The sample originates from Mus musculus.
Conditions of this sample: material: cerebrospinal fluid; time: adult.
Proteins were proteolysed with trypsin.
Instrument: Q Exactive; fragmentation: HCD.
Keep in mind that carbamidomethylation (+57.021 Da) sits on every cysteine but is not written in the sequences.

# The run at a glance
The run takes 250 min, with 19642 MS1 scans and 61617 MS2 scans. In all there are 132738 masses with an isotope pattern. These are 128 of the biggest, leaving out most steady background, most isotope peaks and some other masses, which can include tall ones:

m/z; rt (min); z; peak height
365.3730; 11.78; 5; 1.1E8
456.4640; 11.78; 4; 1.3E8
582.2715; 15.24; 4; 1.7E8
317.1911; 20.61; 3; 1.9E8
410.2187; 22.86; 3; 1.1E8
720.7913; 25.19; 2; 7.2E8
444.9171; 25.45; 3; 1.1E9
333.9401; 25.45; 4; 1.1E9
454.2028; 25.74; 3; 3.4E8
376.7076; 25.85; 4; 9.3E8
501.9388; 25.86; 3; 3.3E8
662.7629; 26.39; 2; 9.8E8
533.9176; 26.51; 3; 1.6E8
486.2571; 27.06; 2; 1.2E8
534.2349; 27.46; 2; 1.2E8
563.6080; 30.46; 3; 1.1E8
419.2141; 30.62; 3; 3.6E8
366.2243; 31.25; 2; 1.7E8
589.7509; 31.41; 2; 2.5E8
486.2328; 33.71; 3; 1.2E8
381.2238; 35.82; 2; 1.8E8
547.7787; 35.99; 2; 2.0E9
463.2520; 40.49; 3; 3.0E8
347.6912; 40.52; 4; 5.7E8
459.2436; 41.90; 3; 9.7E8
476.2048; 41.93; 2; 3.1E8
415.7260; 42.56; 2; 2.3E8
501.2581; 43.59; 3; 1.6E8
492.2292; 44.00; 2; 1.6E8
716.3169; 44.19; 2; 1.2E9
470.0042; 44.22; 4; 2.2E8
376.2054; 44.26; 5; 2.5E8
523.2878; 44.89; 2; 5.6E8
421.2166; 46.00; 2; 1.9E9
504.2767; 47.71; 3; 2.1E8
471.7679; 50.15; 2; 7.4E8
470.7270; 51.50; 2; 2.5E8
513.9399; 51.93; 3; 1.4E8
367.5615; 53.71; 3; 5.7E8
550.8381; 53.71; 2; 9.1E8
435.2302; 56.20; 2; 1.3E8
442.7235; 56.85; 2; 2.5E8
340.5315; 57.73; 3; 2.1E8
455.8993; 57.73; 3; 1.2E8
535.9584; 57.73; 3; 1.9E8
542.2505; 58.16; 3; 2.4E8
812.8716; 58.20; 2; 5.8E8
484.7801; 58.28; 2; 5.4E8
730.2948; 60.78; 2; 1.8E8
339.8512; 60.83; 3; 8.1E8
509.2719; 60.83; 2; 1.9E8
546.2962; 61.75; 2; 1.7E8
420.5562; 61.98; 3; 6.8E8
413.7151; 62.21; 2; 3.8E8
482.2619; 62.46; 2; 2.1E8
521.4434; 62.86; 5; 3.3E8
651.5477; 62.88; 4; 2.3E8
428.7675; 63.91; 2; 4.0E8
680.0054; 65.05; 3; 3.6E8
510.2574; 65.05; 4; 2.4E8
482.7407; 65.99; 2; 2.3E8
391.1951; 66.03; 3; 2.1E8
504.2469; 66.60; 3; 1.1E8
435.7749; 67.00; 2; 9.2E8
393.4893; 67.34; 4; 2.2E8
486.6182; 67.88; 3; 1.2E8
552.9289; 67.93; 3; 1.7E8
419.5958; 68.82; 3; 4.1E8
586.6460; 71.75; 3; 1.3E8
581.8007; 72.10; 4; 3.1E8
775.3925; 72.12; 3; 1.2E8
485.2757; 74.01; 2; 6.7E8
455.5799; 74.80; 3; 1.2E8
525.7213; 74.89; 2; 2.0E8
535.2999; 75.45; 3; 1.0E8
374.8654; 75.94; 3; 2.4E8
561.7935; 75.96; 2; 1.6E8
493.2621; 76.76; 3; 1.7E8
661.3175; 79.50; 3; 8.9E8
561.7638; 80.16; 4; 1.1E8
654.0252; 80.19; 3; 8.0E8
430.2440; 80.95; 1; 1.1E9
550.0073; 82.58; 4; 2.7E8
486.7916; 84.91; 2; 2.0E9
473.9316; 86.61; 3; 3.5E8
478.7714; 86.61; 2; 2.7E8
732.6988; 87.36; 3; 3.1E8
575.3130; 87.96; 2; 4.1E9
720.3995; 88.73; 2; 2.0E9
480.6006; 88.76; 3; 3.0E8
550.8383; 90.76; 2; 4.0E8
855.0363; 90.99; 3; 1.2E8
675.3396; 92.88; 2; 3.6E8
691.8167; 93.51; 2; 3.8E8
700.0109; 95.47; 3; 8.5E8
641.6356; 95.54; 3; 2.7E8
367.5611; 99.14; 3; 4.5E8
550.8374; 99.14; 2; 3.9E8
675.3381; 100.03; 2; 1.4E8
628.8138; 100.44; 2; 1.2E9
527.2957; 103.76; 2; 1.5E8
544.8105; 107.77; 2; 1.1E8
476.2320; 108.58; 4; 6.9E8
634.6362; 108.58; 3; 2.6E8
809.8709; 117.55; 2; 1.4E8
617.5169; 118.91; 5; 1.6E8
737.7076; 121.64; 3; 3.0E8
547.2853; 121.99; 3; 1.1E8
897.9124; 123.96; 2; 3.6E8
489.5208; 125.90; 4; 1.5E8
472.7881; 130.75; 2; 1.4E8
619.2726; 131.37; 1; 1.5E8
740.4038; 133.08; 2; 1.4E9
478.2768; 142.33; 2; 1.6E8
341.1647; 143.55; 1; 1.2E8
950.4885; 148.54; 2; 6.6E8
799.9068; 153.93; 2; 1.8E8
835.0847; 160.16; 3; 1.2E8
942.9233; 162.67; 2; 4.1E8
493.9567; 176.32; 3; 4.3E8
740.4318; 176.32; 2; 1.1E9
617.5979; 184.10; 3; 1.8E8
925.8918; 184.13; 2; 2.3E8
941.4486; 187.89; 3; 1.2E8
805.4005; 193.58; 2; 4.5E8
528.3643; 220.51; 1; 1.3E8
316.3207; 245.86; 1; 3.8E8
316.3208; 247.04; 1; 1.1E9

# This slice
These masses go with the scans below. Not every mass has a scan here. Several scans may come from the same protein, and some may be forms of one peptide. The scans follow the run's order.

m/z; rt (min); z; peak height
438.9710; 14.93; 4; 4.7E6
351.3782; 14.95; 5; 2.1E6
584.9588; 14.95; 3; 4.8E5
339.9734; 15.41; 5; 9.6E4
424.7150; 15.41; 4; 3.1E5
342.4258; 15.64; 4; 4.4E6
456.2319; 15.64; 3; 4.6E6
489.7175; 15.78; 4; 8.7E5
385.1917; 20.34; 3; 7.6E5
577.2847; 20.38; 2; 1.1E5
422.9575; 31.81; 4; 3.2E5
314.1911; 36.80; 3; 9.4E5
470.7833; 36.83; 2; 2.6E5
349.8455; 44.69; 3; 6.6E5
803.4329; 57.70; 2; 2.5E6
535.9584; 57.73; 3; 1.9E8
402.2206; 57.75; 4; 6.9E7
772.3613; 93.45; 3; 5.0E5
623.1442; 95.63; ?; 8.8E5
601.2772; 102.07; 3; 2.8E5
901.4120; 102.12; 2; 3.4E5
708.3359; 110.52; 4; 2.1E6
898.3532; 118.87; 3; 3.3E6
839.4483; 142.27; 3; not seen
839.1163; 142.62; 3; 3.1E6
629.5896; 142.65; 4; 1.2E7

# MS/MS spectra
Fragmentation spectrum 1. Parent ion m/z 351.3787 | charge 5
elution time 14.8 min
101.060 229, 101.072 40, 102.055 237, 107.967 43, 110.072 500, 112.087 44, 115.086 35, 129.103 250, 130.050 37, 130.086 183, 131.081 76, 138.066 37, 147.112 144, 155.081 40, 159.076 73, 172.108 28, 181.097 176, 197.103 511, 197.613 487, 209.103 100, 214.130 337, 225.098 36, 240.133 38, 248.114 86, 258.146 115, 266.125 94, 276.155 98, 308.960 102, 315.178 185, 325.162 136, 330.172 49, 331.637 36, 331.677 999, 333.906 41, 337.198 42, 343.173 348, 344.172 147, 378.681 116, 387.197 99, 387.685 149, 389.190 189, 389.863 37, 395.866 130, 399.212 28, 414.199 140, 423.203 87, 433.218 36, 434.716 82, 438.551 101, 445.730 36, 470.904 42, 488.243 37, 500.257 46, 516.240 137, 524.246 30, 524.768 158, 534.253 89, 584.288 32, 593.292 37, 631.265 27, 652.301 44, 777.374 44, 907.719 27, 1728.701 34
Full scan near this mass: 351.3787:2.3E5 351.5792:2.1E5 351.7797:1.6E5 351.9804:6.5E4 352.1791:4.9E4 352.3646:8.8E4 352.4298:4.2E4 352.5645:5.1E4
Interpreted peaks: 147.112: y(1)+ +K | 276.155: y(2)+ +E | 331.677: y(5)++ +TRE | 777.374: y(6)+ +D | 389.190: y(6)++ | 445.730: y(7)++ +L | 524.768: y(9)++ +SA | 593.292: y(10)++ +H | 395.866: y(10)+++ | 438.551: y(12)+++ +GA | 470.904: y(13)+++ +P | 214.130: b(2)+ +GR | 343.173: b(3)+ +E | 129.103: y(1)-H2O+ | 130.086: y(1)-NH3+ | 258.146: y(2)-H2O+ | 584.288: y(10)-H2O++ | 197.103: b(2)-NH3+ | 325.162: b(3)-H2O+ | 423.203: b(4)-NH3+ | 344.172: b(7)-H2O++ | 387.685: b(8)-H2O++ | 315.178: a(3)+ | 131.081: int. SA-CO | 155.081: int. PG | 159.076: int. SA | 209.103: int. AH | 225.098: int. HS | 266.125: int. GAH | 387.197: int. TRE | 516.240: int. TREE | 102.055: E immonium | 110.072: H immonium | 112.087: R-NH3 immonium
Sequences that fit:
  GREPGAHSALDTREEK (confidence 99%)
Protein: Secretogranin-1 (Chgb, P16014)

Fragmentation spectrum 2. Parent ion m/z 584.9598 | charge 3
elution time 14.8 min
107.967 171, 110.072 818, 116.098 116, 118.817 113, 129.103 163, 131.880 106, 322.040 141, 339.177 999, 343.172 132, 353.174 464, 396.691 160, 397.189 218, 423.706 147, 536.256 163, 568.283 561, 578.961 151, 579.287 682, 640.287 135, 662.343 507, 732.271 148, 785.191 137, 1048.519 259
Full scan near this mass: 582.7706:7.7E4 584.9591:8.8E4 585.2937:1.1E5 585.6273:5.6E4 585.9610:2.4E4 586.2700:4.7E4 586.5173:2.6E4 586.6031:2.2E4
Interpreted peaks: 662.343: y(5)+ | 1048.519: y(9)+ | 343.172: b(3)+ +GRE | 568.283: b(6)+ +PGA | 353.174: b(7)++ +H | 396.691: b(8)++ +S | 129.103: y(1)-H2O+ | 578.961: parent-H2O+++ | 579.287: parent-NH3+++ | 110.072: H immonium
Sequences that fit:
  GREPGAHSALDTREEK (confidence 90%)
Protein: Secretogranin-1 (Chgb, P16014)

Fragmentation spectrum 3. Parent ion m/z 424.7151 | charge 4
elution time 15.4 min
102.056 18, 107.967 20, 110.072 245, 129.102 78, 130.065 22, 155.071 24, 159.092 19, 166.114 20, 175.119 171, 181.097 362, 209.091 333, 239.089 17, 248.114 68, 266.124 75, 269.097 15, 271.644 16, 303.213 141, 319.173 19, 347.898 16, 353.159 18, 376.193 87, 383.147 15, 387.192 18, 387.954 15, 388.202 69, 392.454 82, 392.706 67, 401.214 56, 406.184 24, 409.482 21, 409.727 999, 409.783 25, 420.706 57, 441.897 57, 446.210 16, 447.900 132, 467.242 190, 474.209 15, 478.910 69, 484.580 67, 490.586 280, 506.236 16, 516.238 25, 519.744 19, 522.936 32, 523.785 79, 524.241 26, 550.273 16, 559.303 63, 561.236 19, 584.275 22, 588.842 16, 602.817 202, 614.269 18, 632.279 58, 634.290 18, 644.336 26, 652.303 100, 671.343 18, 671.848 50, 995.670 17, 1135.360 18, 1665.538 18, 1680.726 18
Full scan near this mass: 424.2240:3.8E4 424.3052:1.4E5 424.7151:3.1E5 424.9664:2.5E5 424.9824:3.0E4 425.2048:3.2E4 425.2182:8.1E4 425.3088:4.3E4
Interpreted peaks: 175.119: y(1)+ +R | 303.213: y(2)+ +K | 409.727: y(6)++ | 467.242: y(7)++ +D | 523.785: y(8)++ +L | 559.303: y(9)++ +A | 602.817: y(10)++ +S | 671.343: y(11)++ +H | 447.900: y(11)+++ | 490.586: y(13)+++ +GA | 522.936: y(14)+++ +P | 392.454: y(14)++++ | 401.214: y(6)-NH3++ | 209.091: b(2)-H2O+ | 474.209: b(5)-H2O+ | 561.236: b(6)-H2O+ | 632.279: b(7)-H2O+ | 102.056: a(1)+ | 266.124: int. GAH | 353.159: int. GAHS | 516.238: int. TREE | 110.072: H immonium | 392.706: y(14)++++ iso1
Sequences that fit:
  EPGAHSALDTREEKR (confidence 99%)
Protein: Secretogranin-1 (Chgb, P16014)

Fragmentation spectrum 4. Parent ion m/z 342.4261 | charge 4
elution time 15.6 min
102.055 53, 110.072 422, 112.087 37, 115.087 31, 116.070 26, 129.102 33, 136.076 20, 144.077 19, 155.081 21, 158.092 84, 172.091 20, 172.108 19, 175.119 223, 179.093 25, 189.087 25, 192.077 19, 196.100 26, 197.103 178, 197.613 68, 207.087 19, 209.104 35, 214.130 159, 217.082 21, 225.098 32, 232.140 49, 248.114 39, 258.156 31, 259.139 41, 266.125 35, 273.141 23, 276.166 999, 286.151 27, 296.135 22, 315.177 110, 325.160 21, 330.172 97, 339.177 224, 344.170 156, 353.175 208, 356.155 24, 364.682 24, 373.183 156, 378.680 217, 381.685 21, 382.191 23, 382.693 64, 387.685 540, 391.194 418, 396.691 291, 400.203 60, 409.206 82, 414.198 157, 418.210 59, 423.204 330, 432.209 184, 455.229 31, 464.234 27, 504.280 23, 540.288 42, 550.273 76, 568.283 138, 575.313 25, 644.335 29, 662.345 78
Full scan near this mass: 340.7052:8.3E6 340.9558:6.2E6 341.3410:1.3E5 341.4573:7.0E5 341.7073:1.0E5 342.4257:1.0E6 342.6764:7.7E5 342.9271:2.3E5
Compared with scan 1, this peptide measures about 386.18 Da lighter. Recurring here: scan 1's b(2)+. Moved by the same mass, divided by the ion's charge: that scan's y(6)+ to 391.194 (y(3)+ here), y(6)++ to 196.100 (y(3)++ here), y(10)++ to 400.203 (y(7)++ here).
Interpreted peaks: 175.119: y(1)+ +R | 276.166: y(2)+ +T | 391.194: y(3)+ +D | 196.100: y(3)++ | 504.280: y(4)+ +L | 575.313: y(5)+ +A | 662.345: y(6)+ +S | 400.203: y(7)++ +H | 464.234: y(9)++ +GA | 214.130: b(2)+ +GR | 172.091: b(3)++ +E | 568.283: b(6)+ +PGA | 353.175: b(7)++ +H | 396.691: b(8)++ +S | 432.209: b(9)++ +A | 158.092: y(1)-NH3+ | 258.156: y(2)-H2O+ | 259.139: y(2)-NH3+ | 373.183: y(3)-H2O+ | 644.335: y(6)-H2O+ | 455.229: y(9)-H2O++ | 197.103: b(2)-NH3+ | 325.160: b(3)-H2O+ | 550.273: b(6)-H2O+ | 344.170: b(7)-H2O++ | 387.685: b(8)-H2O++ | 315.177: a(3)+ | 540.288: a(6)+ | 155.081: int. PG | 189.087: int. DT-CO | 207.087: int. HS-H2O | 209.104: int. AH | 217.082: int. DT | 225.098: int. HS | 266.125: int. GAH | 286.151: int. RE | 296.135: int. AHS | 102.055: E immonium | 110.072: H immonium | 112.087: R-NH3 immonium
Sequences that fit:
  GREPGAHSALDTR (confidence 99%)
Protein: Secretogranin-1 (Chgb, P16014)

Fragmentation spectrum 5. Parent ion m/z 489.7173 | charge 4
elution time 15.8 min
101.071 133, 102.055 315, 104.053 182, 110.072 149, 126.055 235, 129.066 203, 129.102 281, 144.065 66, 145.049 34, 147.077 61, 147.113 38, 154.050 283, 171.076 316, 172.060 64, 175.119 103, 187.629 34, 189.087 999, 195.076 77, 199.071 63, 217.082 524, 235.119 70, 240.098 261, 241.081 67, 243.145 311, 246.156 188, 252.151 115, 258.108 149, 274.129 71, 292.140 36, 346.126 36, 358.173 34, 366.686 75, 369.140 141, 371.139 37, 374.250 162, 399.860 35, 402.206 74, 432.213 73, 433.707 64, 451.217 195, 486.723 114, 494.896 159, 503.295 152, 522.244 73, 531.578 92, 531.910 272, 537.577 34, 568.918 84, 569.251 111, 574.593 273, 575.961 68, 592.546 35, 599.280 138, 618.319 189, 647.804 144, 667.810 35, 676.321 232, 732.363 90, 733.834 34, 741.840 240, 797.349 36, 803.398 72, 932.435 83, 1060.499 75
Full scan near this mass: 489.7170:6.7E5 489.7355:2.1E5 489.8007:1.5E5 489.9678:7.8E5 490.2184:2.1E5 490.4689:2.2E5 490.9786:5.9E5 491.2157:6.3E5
Interpreted peaks: 175.119: y(1)+ +R | 246.156: y(2)+ +A | 374.250: y(3)+ +K | 187.629: y(3)++ | 503.295: y(4)+ +E | 252.151: y(4)++ | 618.319: y(5)+ +D | 732.363: y(6)+ +N | 366.686: y(6)++ | 803.398: y(7)+ +A | 402.206: y(7)++ | 932.435: y(8)+ +E | 1060.499: y(9)+ +Q | 599.280: y(10)++ +H | 399.860: y(10)+++ | 647.804: y(11)++ +P | 432.213: y(11)+++ | 676.321: y(12)++ +G | 451.217: y(12)+++ | 741.840: y(13)++ +M | 494.896: y(13)+++ | 537.577: y(14)+++ +Q | 217.082: b(2)+ +SE | 346.126: b(3)+ +E | 243.145: y(4)-H2O++ | 358.173: y(6)-NH3++ | 522.244: y(9)-NH3++ | 667.810: y(12)-NH3++ | 797.349: y(14)-NH3++ | 199.071: b(2)-H2O+ | 189.087: a(2)+ | 235.119: int. PH | 240.098: int. EQ-H2O | 258.108: int. EQ | 292.140: int. GPH | 101.071: Q immonium | 102.055: E immonium | 104.053: M immonium | 110.072: H immonium
Sequences that fit:
  SEEQMGPHQEANDEKAR (confidence 99%)
Protein: Secretogranin-1 (Chgb, P16014)

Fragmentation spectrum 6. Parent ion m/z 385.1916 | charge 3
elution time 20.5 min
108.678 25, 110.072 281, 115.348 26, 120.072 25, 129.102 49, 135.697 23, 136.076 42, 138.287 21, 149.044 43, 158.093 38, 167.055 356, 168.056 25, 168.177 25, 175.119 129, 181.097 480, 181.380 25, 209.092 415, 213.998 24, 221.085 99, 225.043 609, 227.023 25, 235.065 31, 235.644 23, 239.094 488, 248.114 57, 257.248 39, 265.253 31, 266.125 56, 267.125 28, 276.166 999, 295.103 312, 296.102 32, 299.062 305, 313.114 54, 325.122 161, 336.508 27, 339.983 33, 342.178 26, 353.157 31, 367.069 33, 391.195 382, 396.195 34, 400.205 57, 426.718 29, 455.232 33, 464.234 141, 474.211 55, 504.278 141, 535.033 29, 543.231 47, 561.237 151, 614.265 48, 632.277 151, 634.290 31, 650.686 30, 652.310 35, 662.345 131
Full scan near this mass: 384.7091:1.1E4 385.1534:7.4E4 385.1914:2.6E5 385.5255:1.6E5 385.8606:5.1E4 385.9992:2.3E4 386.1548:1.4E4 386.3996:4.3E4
Compared with scan 4, the neutral mass is about 213.12 Da lighter. The peaks in common include scan 4's y(1)+, y(2)+, y(3)+, y(4)+, y(6)+, y(7)++ and y(9)++.
Interpreted peaks: 175.119: y(1)+ +R | 276.166: y(2)+ +T | 391.195: y(3)+ +D | 504.278: y(4)+ +L | 662.345: y(6)+ +SA | 400.205: y(7)++ +H | 464.234: y(9)++ +GA | 342.178: y(10)+++ +P | 158.093: y(1)-NH3+ | 426.718: y(8)-H2O++ | 455.232: y(9)-H2O++ | 209.092: b(2)-H2O+ | 474.211: b(5)-H2O+ | 561.237: b(6)-H2O+ | 632.277: b(7)-H2O+ | 266.125: int. GAH | 353.157: int. GAHS | 110.072: H immonium
Sequences that fit:
  EPGAHSALDTR (confidence 99%)
Protein: Secretogranin-1 (Chgb, P16014)

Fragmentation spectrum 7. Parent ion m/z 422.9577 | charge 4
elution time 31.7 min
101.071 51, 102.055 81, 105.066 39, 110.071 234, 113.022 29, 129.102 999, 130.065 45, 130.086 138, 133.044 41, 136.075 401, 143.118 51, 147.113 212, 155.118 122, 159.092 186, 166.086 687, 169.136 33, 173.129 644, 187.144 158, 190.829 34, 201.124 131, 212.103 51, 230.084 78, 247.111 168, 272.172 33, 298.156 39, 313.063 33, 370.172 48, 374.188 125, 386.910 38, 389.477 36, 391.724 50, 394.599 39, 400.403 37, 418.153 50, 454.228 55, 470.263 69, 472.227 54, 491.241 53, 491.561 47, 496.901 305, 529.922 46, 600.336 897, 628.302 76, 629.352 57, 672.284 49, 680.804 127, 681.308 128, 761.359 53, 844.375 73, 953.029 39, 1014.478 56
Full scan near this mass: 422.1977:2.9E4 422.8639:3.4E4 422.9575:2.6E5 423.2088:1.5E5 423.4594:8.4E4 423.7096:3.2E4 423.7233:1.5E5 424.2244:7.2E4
Interpreted peaks: 147.113: y(1)+ +K | 491.241: y(4)+ +ENT | 628.302: y(5)+ +H | 844.375: y(7)+ +SE | 472.227: y(8)++ +V | 1014.478: y(9)+ +A | 680.804: y(11)++ +WC | 496.901: y(12)+++ +K | 529.922: y(13)+++ +V | 201.124: b(2)+ +TV | 129.102: y(1)-H2O+ | 130.086: y(1)-NH3+ | 370.172: y(6)-H2O++ | 672.284: y(11)-NH3++ | 173.129: a(2)+ | 418.153: int. WCA | 102.055: E immonium | 110.071: H immonium | 133.044: C(cam) immonium | 159.092: W immonium | 681.308: y(11)++ iso1
Sequences that fit:
  TVKWCAVSEHENTK (confidence 99%)
Protein: Serotransferrin (Tf, Q921I1)

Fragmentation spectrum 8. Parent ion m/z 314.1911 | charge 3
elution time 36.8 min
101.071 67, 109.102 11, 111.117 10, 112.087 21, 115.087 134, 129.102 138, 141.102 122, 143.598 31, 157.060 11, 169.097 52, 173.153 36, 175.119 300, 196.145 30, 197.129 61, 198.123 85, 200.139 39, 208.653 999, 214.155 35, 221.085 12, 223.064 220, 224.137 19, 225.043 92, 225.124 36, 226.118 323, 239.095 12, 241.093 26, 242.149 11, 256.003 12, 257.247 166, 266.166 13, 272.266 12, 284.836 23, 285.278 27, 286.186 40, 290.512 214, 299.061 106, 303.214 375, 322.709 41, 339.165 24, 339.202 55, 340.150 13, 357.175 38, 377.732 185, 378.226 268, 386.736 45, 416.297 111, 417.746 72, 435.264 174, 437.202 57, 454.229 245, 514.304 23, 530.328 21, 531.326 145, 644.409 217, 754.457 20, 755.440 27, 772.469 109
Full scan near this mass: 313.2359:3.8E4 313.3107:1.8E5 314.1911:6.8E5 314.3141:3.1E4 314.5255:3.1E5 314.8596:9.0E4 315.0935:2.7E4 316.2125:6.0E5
Interpreted peaks: 175.119: y(1)+ +R | 303.214: y(2)+ +K | 416.297: y(3)+ +L | 208.653: y(3)++ | 531.326: y(4)+ +D | 266.166: y(4)++ | 644.409: y(5)+ +L | 322.709: y(5)++ | 772.469: y(6)+ +Q | 386.736: y(6)++ | 435.264: y(7)++ +P | 290.512: y(7)+++ | 169.097: b(2)+ +AP | 286.186: y(2)-NH3+ | 143.598: y(2)-NH3++ | 200.139: y(3)-NH3++ | 754.457: y(6)-H2O+ | 755.440: y(6)-NH3+ | 377.732: y(6)-H2O++ | 378.226: y(6)-NH3++ | 141.102: a(2)+ | 198.123: int. PQ-CO | 214.155: int. QL-CO | 226.118: int. PQ | 242.149: int. QL | 339.202: int. PQL | 357.175: int. QLD | 454.229: int. PQLD | 101.071: Q immonium | 112.087: R-NH3 immonium
Sequences that fit:
  APQLDLKR (confidence 99%)
Protein: Secretogranin-1 (Chgb, P16014)

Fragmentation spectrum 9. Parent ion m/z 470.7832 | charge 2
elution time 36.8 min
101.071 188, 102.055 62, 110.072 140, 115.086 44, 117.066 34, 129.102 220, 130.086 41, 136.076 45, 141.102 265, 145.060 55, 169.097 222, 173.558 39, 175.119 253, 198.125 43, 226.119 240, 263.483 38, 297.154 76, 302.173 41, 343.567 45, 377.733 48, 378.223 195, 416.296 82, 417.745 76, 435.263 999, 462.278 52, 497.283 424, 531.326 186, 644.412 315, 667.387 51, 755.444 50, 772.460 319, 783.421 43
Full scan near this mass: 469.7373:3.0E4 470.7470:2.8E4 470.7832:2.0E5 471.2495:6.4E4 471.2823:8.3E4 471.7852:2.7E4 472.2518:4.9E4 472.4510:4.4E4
Same neutral mass as scan 8, at another charge and at about the same time. Shared peaks include scan 8's b(2)+, y(1)+, y(3)+, y(4)+, y(5)+, y(6)+ and y(7)++.
Interpreted peaks: 175.119: y(1)+ +R | 416.296: y(3)+ +LK | 531.326: y(4)+ +D | 644.412: y(5)+ +L | 772.460: y(6)+ +Q | 435.263: y(7)++ +P | 169.097: b(2)+ +AP | 297.154: b(3)+ +Q | 755.444: y(6)-NH3+ | 377.733: y(6)-H2O++ | 378.223: y(6)-NH3++ | 141.102: a(2)+ | 462.278: parent-NH3++ | 198.125: int. PQ-CO | 226.119: int. PQ | 101.071: Q immonium
Sequences that fit:
  APQLDLKR (confidence 99%)
Protein: Secretogranin-1 (Chgb, P16014)

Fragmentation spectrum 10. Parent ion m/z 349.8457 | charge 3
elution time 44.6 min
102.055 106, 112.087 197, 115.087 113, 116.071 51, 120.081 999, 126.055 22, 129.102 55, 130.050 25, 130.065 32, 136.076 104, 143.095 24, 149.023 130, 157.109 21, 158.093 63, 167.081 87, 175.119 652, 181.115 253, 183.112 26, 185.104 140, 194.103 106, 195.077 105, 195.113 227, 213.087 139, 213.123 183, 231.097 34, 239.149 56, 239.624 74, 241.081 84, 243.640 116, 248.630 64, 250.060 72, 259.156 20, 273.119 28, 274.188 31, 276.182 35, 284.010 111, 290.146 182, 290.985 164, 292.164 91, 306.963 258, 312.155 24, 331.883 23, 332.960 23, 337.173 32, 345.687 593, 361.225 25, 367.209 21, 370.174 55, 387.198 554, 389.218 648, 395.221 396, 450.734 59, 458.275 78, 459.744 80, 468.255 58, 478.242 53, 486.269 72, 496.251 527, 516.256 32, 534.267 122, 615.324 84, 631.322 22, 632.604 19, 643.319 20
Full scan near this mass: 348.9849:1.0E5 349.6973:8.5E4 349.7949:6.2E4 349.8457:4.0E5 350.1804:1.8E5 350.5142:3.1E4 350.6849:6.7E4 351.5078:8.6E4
Interpreted peaks: 175.119: y(1)+ +R | 290.146: y(2)+ +D | 387.198: y(3)+ +P | 194.103: y(3)++ | 534.267: y(4)+ +F | 345.687: y(5)++ +R | 395.221: y(6)++ +V | 459.744: y(7)++ +E | 157.109: y(1)-H2O+ | 158.093: y(1)-NH3+ | 273.119: y(2)-NH3+ | 370.174: y(3)-NH3+ | 516.256: y(4)-H2O+ | 337.173: y(5)-NH3++ | 450.734: y(7)-H2O++ | 241.081: b(2)-H2O+ | 496.251: b(4)-H2O+ | 248.630: b(4)-H2O++ | 643.319: b(5)-H2O+ | 102.055: a(1)+ | 231.097: a(2)+ | 213.087: int. PD | 112.087: R-NH3 immonium | 120.081: F immonium
Sequences that fit:
  EEVRFPDR (confidence 99%)
Protein: Secretogranin-1 (Chgb, P16014)

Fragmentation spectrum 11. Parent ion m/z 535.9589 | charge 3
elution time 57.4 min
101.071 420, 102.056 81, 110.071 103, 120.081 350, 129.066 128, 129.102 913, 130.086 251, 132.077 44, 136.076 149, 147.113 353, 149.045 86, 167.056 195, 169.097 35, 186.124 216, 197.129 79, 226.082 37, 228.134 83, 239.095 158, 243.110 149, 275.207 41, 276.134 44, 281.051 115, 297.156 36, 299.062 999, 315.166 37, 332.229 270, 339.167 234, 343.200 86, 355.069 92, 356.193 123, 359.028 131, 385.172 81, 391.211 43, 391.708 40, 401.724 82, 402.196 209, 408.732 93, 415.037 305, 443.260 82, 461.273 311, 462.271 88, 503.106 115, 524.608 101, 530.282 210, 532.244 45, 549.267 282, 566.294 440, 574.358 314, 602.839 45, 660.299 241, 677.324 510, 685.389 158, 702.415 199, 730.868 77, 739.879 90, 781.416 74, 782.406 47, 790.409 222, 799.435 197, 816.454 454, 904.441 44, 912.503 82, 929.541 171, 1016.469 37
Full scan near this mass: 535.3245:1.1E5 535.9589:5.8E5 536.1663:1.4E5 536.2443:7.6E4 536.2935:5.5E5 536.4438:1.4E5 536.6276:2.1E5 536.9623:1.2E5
Interpreted peaks: 147.113: y(1)+ +K | 275.207: y(2)+ +K | 332.229: y(3)+ +G | 461.273: y(4)+ +E | 574.358: y(5)+ +L | 702.415: y(6)+ +Q | 816.454: y(7)+ +N | 408.732: y(7)++ | 929.541: y(8)+ +L | 602.839: y(10)++ +FQ | 186.124: b(2)+ +KG | 402.196: b(4)+ +TD | 549.267: b(5)+ +F | 677.324: b(6)+ +Q | 339.167: b(6)++ | 790.409: b(7)+ +L | 129.102: y(1)-H2O+ | 130.086: y(1)-NH3+ | 443.260: y(4)-H2O+ | 685.389: y(6)-NH3+ | 343.200: y(6)-NH3++ | 799.435: y(7)-NH3+ | 730.868: y(13)-NH3++ | 169.097: b(2)-NH3+ | 385.172: b(4)-NH3+ | 532.244: b(5)-NH3+ | 660.299: b(6)-NH3+ | 530.282: parent-NH3+++ | 228.134: int. LN | 243.110: int. NQ | 276.134: int. FQ | 297.156: int. EGK-H2O | 315.166: int. EGK | 356.193: int. QLN | 101.071: Q immonium | 102.056: E immonium | 120.081: F immonium
Sequences that fit:
  KGTDFQLNQLEGKK (confidence 99%)
Protein: Serotransferrin (Tf, Q921I1)

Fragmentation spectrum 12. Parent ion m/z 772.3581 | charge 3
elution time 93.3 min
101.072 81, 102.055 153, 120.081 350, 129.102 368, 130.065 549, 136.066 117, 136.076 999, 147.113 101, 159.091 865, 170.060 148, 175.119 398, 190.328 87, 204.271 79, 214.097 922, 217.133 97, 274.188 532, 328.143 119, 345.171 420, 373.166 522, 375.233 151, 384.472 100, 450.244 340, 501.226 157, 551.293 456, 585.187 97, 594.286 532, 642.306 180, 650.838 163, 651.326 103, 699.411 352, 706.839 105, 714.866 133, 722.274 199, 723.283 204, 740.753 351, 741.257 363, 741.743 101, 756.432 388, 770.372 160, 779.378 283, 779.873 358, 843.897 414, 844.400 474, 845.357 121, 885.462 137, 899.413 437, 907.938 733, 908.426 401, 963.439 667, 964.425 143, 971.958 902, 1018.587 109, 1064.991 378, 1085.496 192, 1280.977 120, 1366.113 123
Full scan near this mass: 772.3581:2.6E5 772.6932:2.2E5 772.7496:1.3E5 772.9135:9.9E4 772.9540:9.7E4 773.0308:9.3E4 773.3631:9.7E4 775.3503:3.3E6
Interpreted peaks: 175.119: y(1)+ +R | 274.188: y(2)+ +V | 594.286: y(10)++ | 650.838: y(11)++ +L | 714.866: y(12)++ +Q | 779.378: y(13)++ +E | 843.897: y(14)++ +E | 907.938: y(15)++ +Q | 971.958: y(16)++ +Q | 1064.991: y(17)++ +W | 373.166: b(2)+ +WW | 501.226: b(3)+ +Q | 642.306: y(11)-NH3++ | 770.372: y(13)-H2O++ | 899.413: y(15)-NH3++ | 963.439: y(16)-NH3++ | 345.171: a(2)+ | 101.072: Q immonium | 102.055: E immonium | 159.091: W immonium | 779.873: y(13)++ iso1 | 844.400: y(14)++ iso1
Sequences that fit:
  WWQQEEQLGPEESREEVR (confidence 90%)
Protein: Secretogranin-1 (Chgb, P16014)

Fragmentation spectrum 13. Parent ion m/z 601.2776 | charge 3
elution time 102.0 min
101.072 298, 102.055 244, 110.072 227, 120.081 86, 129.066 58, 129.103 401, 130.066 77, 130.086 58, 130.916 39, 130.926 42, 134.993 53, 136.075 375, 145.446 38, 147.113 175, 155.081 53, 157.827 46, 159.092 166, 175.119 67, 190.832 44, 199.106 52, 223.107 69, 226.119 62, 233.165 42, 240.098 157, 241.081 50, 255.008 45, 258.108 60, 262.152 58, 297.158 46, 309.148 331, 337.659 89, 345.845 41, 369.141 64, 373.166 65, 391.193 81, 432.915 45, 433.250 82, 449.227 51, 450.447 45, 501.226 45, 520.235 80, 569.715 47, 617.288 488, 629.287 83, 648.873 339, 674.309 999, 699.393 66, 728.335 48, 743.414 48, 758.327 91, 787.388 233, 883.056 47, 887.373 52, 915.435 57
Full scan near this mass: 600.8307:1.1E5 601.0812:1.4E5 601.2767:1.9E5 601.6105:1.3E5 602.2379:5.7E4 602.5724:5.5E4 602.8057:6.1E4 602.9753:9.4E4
Relative to scan 12, this peptide measures about 513.24 Da lighter. Recurring here: that scan's b(2)+, b(3)+ and y(1)+. Shifted by that mass, divided by the ion's charge: that scan's y(10)++ to 337.659 (y(6)++ here).
Interpreted peaks: 175.119: y(1)+ +R | 262.152: y(2)+ +S | 391.193: y(3)+ +E | 520.235: y(4)+ +E | 617.288: y(5)+ +P | 309.148: y(5)++ | 674.309: y(6)+ +G | 337.659: y(6)++ | 787.388: y(7)+ +L | 373.166: b(2)+ +WW | 501.226: b(3)+ +Q | 629.287: b(4)+ +Q | 758.327: b(5)+ +E | 887.373: b(6)+ +E | 449.227: y(8)-H2O++ | 155.081: int. GP | 240.098: int. QE-H2O | 258.108: int. QE | 101.072: Q immonium | 102.055: E immonium | 159.092: W immonium
Sequences that fit:
  WWQQEEQLGPEESR (confidence 99%)
Protein: Secretogranin-1 (Chgb, P16014)

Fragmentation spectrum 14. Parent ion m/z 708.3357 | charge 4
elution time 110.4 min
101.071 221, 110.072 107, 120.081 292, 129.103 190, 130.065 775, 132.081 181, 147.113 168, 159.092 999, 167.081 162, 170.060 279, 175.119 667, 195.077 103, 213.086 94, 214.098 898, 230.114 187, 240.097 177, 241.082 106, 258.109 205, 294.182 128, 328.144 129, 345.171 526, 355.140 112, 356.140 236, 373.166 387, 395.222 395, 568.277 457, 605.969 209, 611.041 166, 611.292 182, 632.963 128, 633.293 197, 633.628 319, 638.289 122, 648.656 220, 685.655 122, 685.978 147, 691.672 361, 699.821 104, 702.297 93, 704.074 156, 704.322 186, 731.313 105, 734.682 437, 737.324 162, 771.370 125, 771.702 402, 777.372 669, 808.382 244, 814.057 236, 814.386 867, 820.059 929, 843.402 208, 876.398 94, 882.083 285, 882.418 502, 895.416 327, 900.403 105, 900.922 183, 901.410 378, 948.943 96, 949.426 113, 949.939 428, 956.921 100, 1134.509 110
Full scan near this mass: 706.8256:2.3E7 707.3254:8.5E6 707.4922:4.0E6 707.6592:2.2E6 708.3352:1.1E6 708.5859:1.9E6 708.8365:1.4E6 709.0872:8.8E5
Interpreted peaks: 175.119: y(1)+ +R | 395.222: y(6)++ | 568.277: y(14)+++ | 605.969: y(15)+++ +L | 648.656: y(16)+++ +Q | 691.672: y(17)+++ +E | 734.682: y(18)+++ +E | 777.372: y(19)+++ +Q | 820.059: y(20)+++ +Q | 882.083: y(21)+++ +W | 373.166: b(2)+ +WW | 956.921: b(15)++ | 814.386: y(13)-H2O++ | 843.402: y(14)-NH3++ | 345.171: a(2)+ | 704.074: parent-NH3++++ | 213.086: int. PD | 230.114: int. QE-CO | 240.097: int. QE-H2O | 258.109: int. QE | 101.071: Q immonium | 120.081: F immonium | 159.092: W immonium | 704.322: parent-NH3++++ iso1 | 882.418: y(21)+++ iso1
Sequences that fit:
  WWQQEEQLGPEESREEVRFPDR (confidence 99%)
Protein: Secretogranin-1 (Chgb, P16014)

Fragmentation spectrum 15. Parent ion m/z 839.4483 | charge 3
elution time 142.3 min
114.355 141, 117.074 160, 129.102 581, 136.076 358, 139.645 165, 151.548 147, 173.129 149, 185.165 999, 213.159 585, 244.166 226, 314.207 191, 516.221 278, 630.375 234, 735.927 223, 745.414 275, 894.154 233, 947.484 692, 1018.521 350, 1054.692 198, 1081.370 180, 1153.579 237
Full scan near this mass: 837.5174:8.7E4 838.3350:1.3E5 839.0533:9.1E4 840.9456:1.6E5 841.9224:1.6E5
Interpreted peaks: 630.375: y(5)+ | 745.414: y(6)+ +D | 947.484: y(8)+ +AM | 1018.521: y(9)+ +A | 213.159: b(2)+ +VL | 314.207: b(3)+ +T | 129.102: y(1)-H2O+ | 185.165: a(2)+
Sequences that fit:
  VLTAEEKKELENLAAMDLELQK picked at isotope +1 (confidence 80%)
  VLTAEEKKELEN[Deamidated]LAAMDLELQK (confidence 10%)
Protein: Secretogranin-1 (Chgb, P16014)

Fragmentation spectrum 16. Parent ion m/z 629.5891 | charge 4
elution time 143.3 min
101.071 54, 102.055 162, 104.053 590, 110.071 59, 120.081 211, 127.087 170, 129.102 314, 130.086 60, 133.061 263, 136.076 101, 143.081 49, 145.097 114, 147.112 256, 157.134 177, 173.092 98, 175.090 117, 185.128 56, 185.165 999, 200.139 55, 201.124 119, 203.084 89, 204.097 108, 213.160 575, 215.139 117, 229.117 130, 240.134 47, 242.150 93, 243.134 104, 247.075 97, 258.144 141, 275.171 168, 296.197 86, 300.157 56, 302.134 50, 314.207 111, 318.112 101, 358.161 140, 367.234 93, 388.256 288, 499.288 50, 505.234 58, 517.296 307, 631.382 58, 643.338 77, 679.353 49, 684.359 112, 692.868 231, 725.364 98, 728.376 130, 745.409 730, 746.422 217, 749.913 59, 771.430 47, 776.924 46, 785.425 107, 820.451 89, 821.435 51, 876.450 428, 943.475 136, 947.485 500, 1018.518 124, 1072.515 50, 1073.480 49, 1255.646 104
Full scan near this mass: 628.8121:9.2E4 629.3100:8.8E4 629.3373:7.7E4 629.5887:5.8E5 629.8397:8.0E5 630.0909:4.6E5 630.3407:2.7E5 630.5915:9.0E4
Interpreted peaks: 147.112: y(1)+ +K | 275.171: y(2)+ +Q | 388.256: y(3)+ +L | 517.296: y(4)+ +E | 745.409: y(6)+ +DL | 876.450: y(7)+ +M | 947.485: y(8)+ +A | 1018.518: y(9)+ +A | 213.160: b(2)+ +VL | 314.207: b(3)+ +T | 771.430: b(7)+ | 692.868: b(12)++ | 820.451: b(15)++ +LAA | 943.475: b(17)++ +MD | 129.102: y(1)-H2O+ | 130.086: y(1)-NH3+ | 258.144: y(2)-NH3+ | 499.288: y(4)-H2O+ | 728.376: y(6)-NH3+ | 296.197: b(3)-H2O+ | 367.234: b(4)-H2O+ | 684.359: b(12)-NH3++ | 185.165: a(2)+ | 143.081: int. AA | 145.097: int. TA-CO | 157.134: int. LA-CO | 173.092: int. TA | 175.090: int. AM-CO | 185.128: int. LA | 201.124: int. DL-CO | 203.084: int. AM | 215.139: int. LT | 229.117: int. DL | 242.150: int. LQ | 243.134: int. EL | 247.075: int. MD | 302.134: int. TAE | 318.112: int. AMD | 358.161: int. DLE | 101.071: Q immonium | 102.055: E immonium | 104.053: M immonium
Sequences that fit:
  VLTAEEKKELENLAAMDLELQK (confidence 99%)
Protein: Secretogranin-1 (Chgb, P16014)

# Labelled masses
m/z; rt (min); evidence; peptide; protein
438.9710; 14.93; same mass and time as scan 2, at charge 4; GREPGAHSALDTREEK; Chgb
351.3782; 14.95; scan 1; GREPGAHSALDTREEK; Chgb
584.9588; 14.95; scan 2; GREPGAHSALDTREEK; Chgb
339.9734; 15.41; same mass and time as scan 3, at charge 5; EPGAHSALDTREEKR; Chgb
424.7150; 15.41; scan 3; EPGAHSALDTREEKR; Chgb
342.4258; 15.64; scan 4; GREPGAHSALDTR; Chgb
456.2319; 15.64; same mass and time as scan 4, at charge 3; GREPGAHSALDTR; Chgb
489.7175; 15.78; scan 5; SEEQMGPHQEANDEKAR; Chgb
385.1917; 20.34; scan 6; EPGAHSALDTR; Chgb
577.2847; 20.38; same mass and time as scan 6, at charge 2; EPGAHSALDTR; Chgb
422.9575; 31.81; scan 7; TVKWCAVSEHENTK; Tf
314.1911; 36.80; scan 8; APQLDLKR; Chgb
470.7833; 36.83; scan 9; APQLDLKR; Chgb
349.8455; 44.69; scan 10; EEVRFPDR; Chgb
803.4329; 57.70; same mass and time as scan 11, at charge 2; KGTDFQLNQLEGKK; Tf
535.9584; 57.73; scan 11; KGTDFQLNQLEGKK; Tf
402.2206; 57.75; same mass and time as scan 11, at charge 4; KGTDFQLNQLEGKK; Tf
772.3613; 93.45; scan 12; WWQQEEQLGPEESREEVR; Chgb
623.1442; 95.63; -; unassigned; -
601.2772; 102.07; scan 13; WWQQEEQLGPEESR; Chgb
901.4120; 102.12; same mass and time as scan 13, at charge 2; WWQQEEQLGPEESR; Chgb
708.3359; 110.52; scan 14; WWQQEEQLGPEESREEVRFPDR; Chgb
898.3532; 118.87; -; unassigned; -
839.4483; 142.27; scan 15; VLTAEEKKELENLAAMDLELQK picked at isotope +1 (uncertain); Chgb
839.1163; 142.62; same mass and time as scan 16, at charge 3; VLTAEEKKELENLAAMDLELQK; Chgb
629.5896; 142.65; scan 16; VLTAEEKKELENLAAMDLELQK; Chgb

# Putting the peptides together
- Scans 1, 2, 3, 4, 5, 6, 8, 9, 10, 12, 13, 14, 15 and 16: 11 peptides of Secretogranin-1 (Chgb, P16014). These scans cover residues 421-437, 481-502, 592-599, 626-642 and 647-668 of its 677 residues.
- Scans 7 and 11: 2 peptides of Serotransferrin (Tf, Q921I1). These scans cover residues 24-37 and 122-135 of its 697 residues.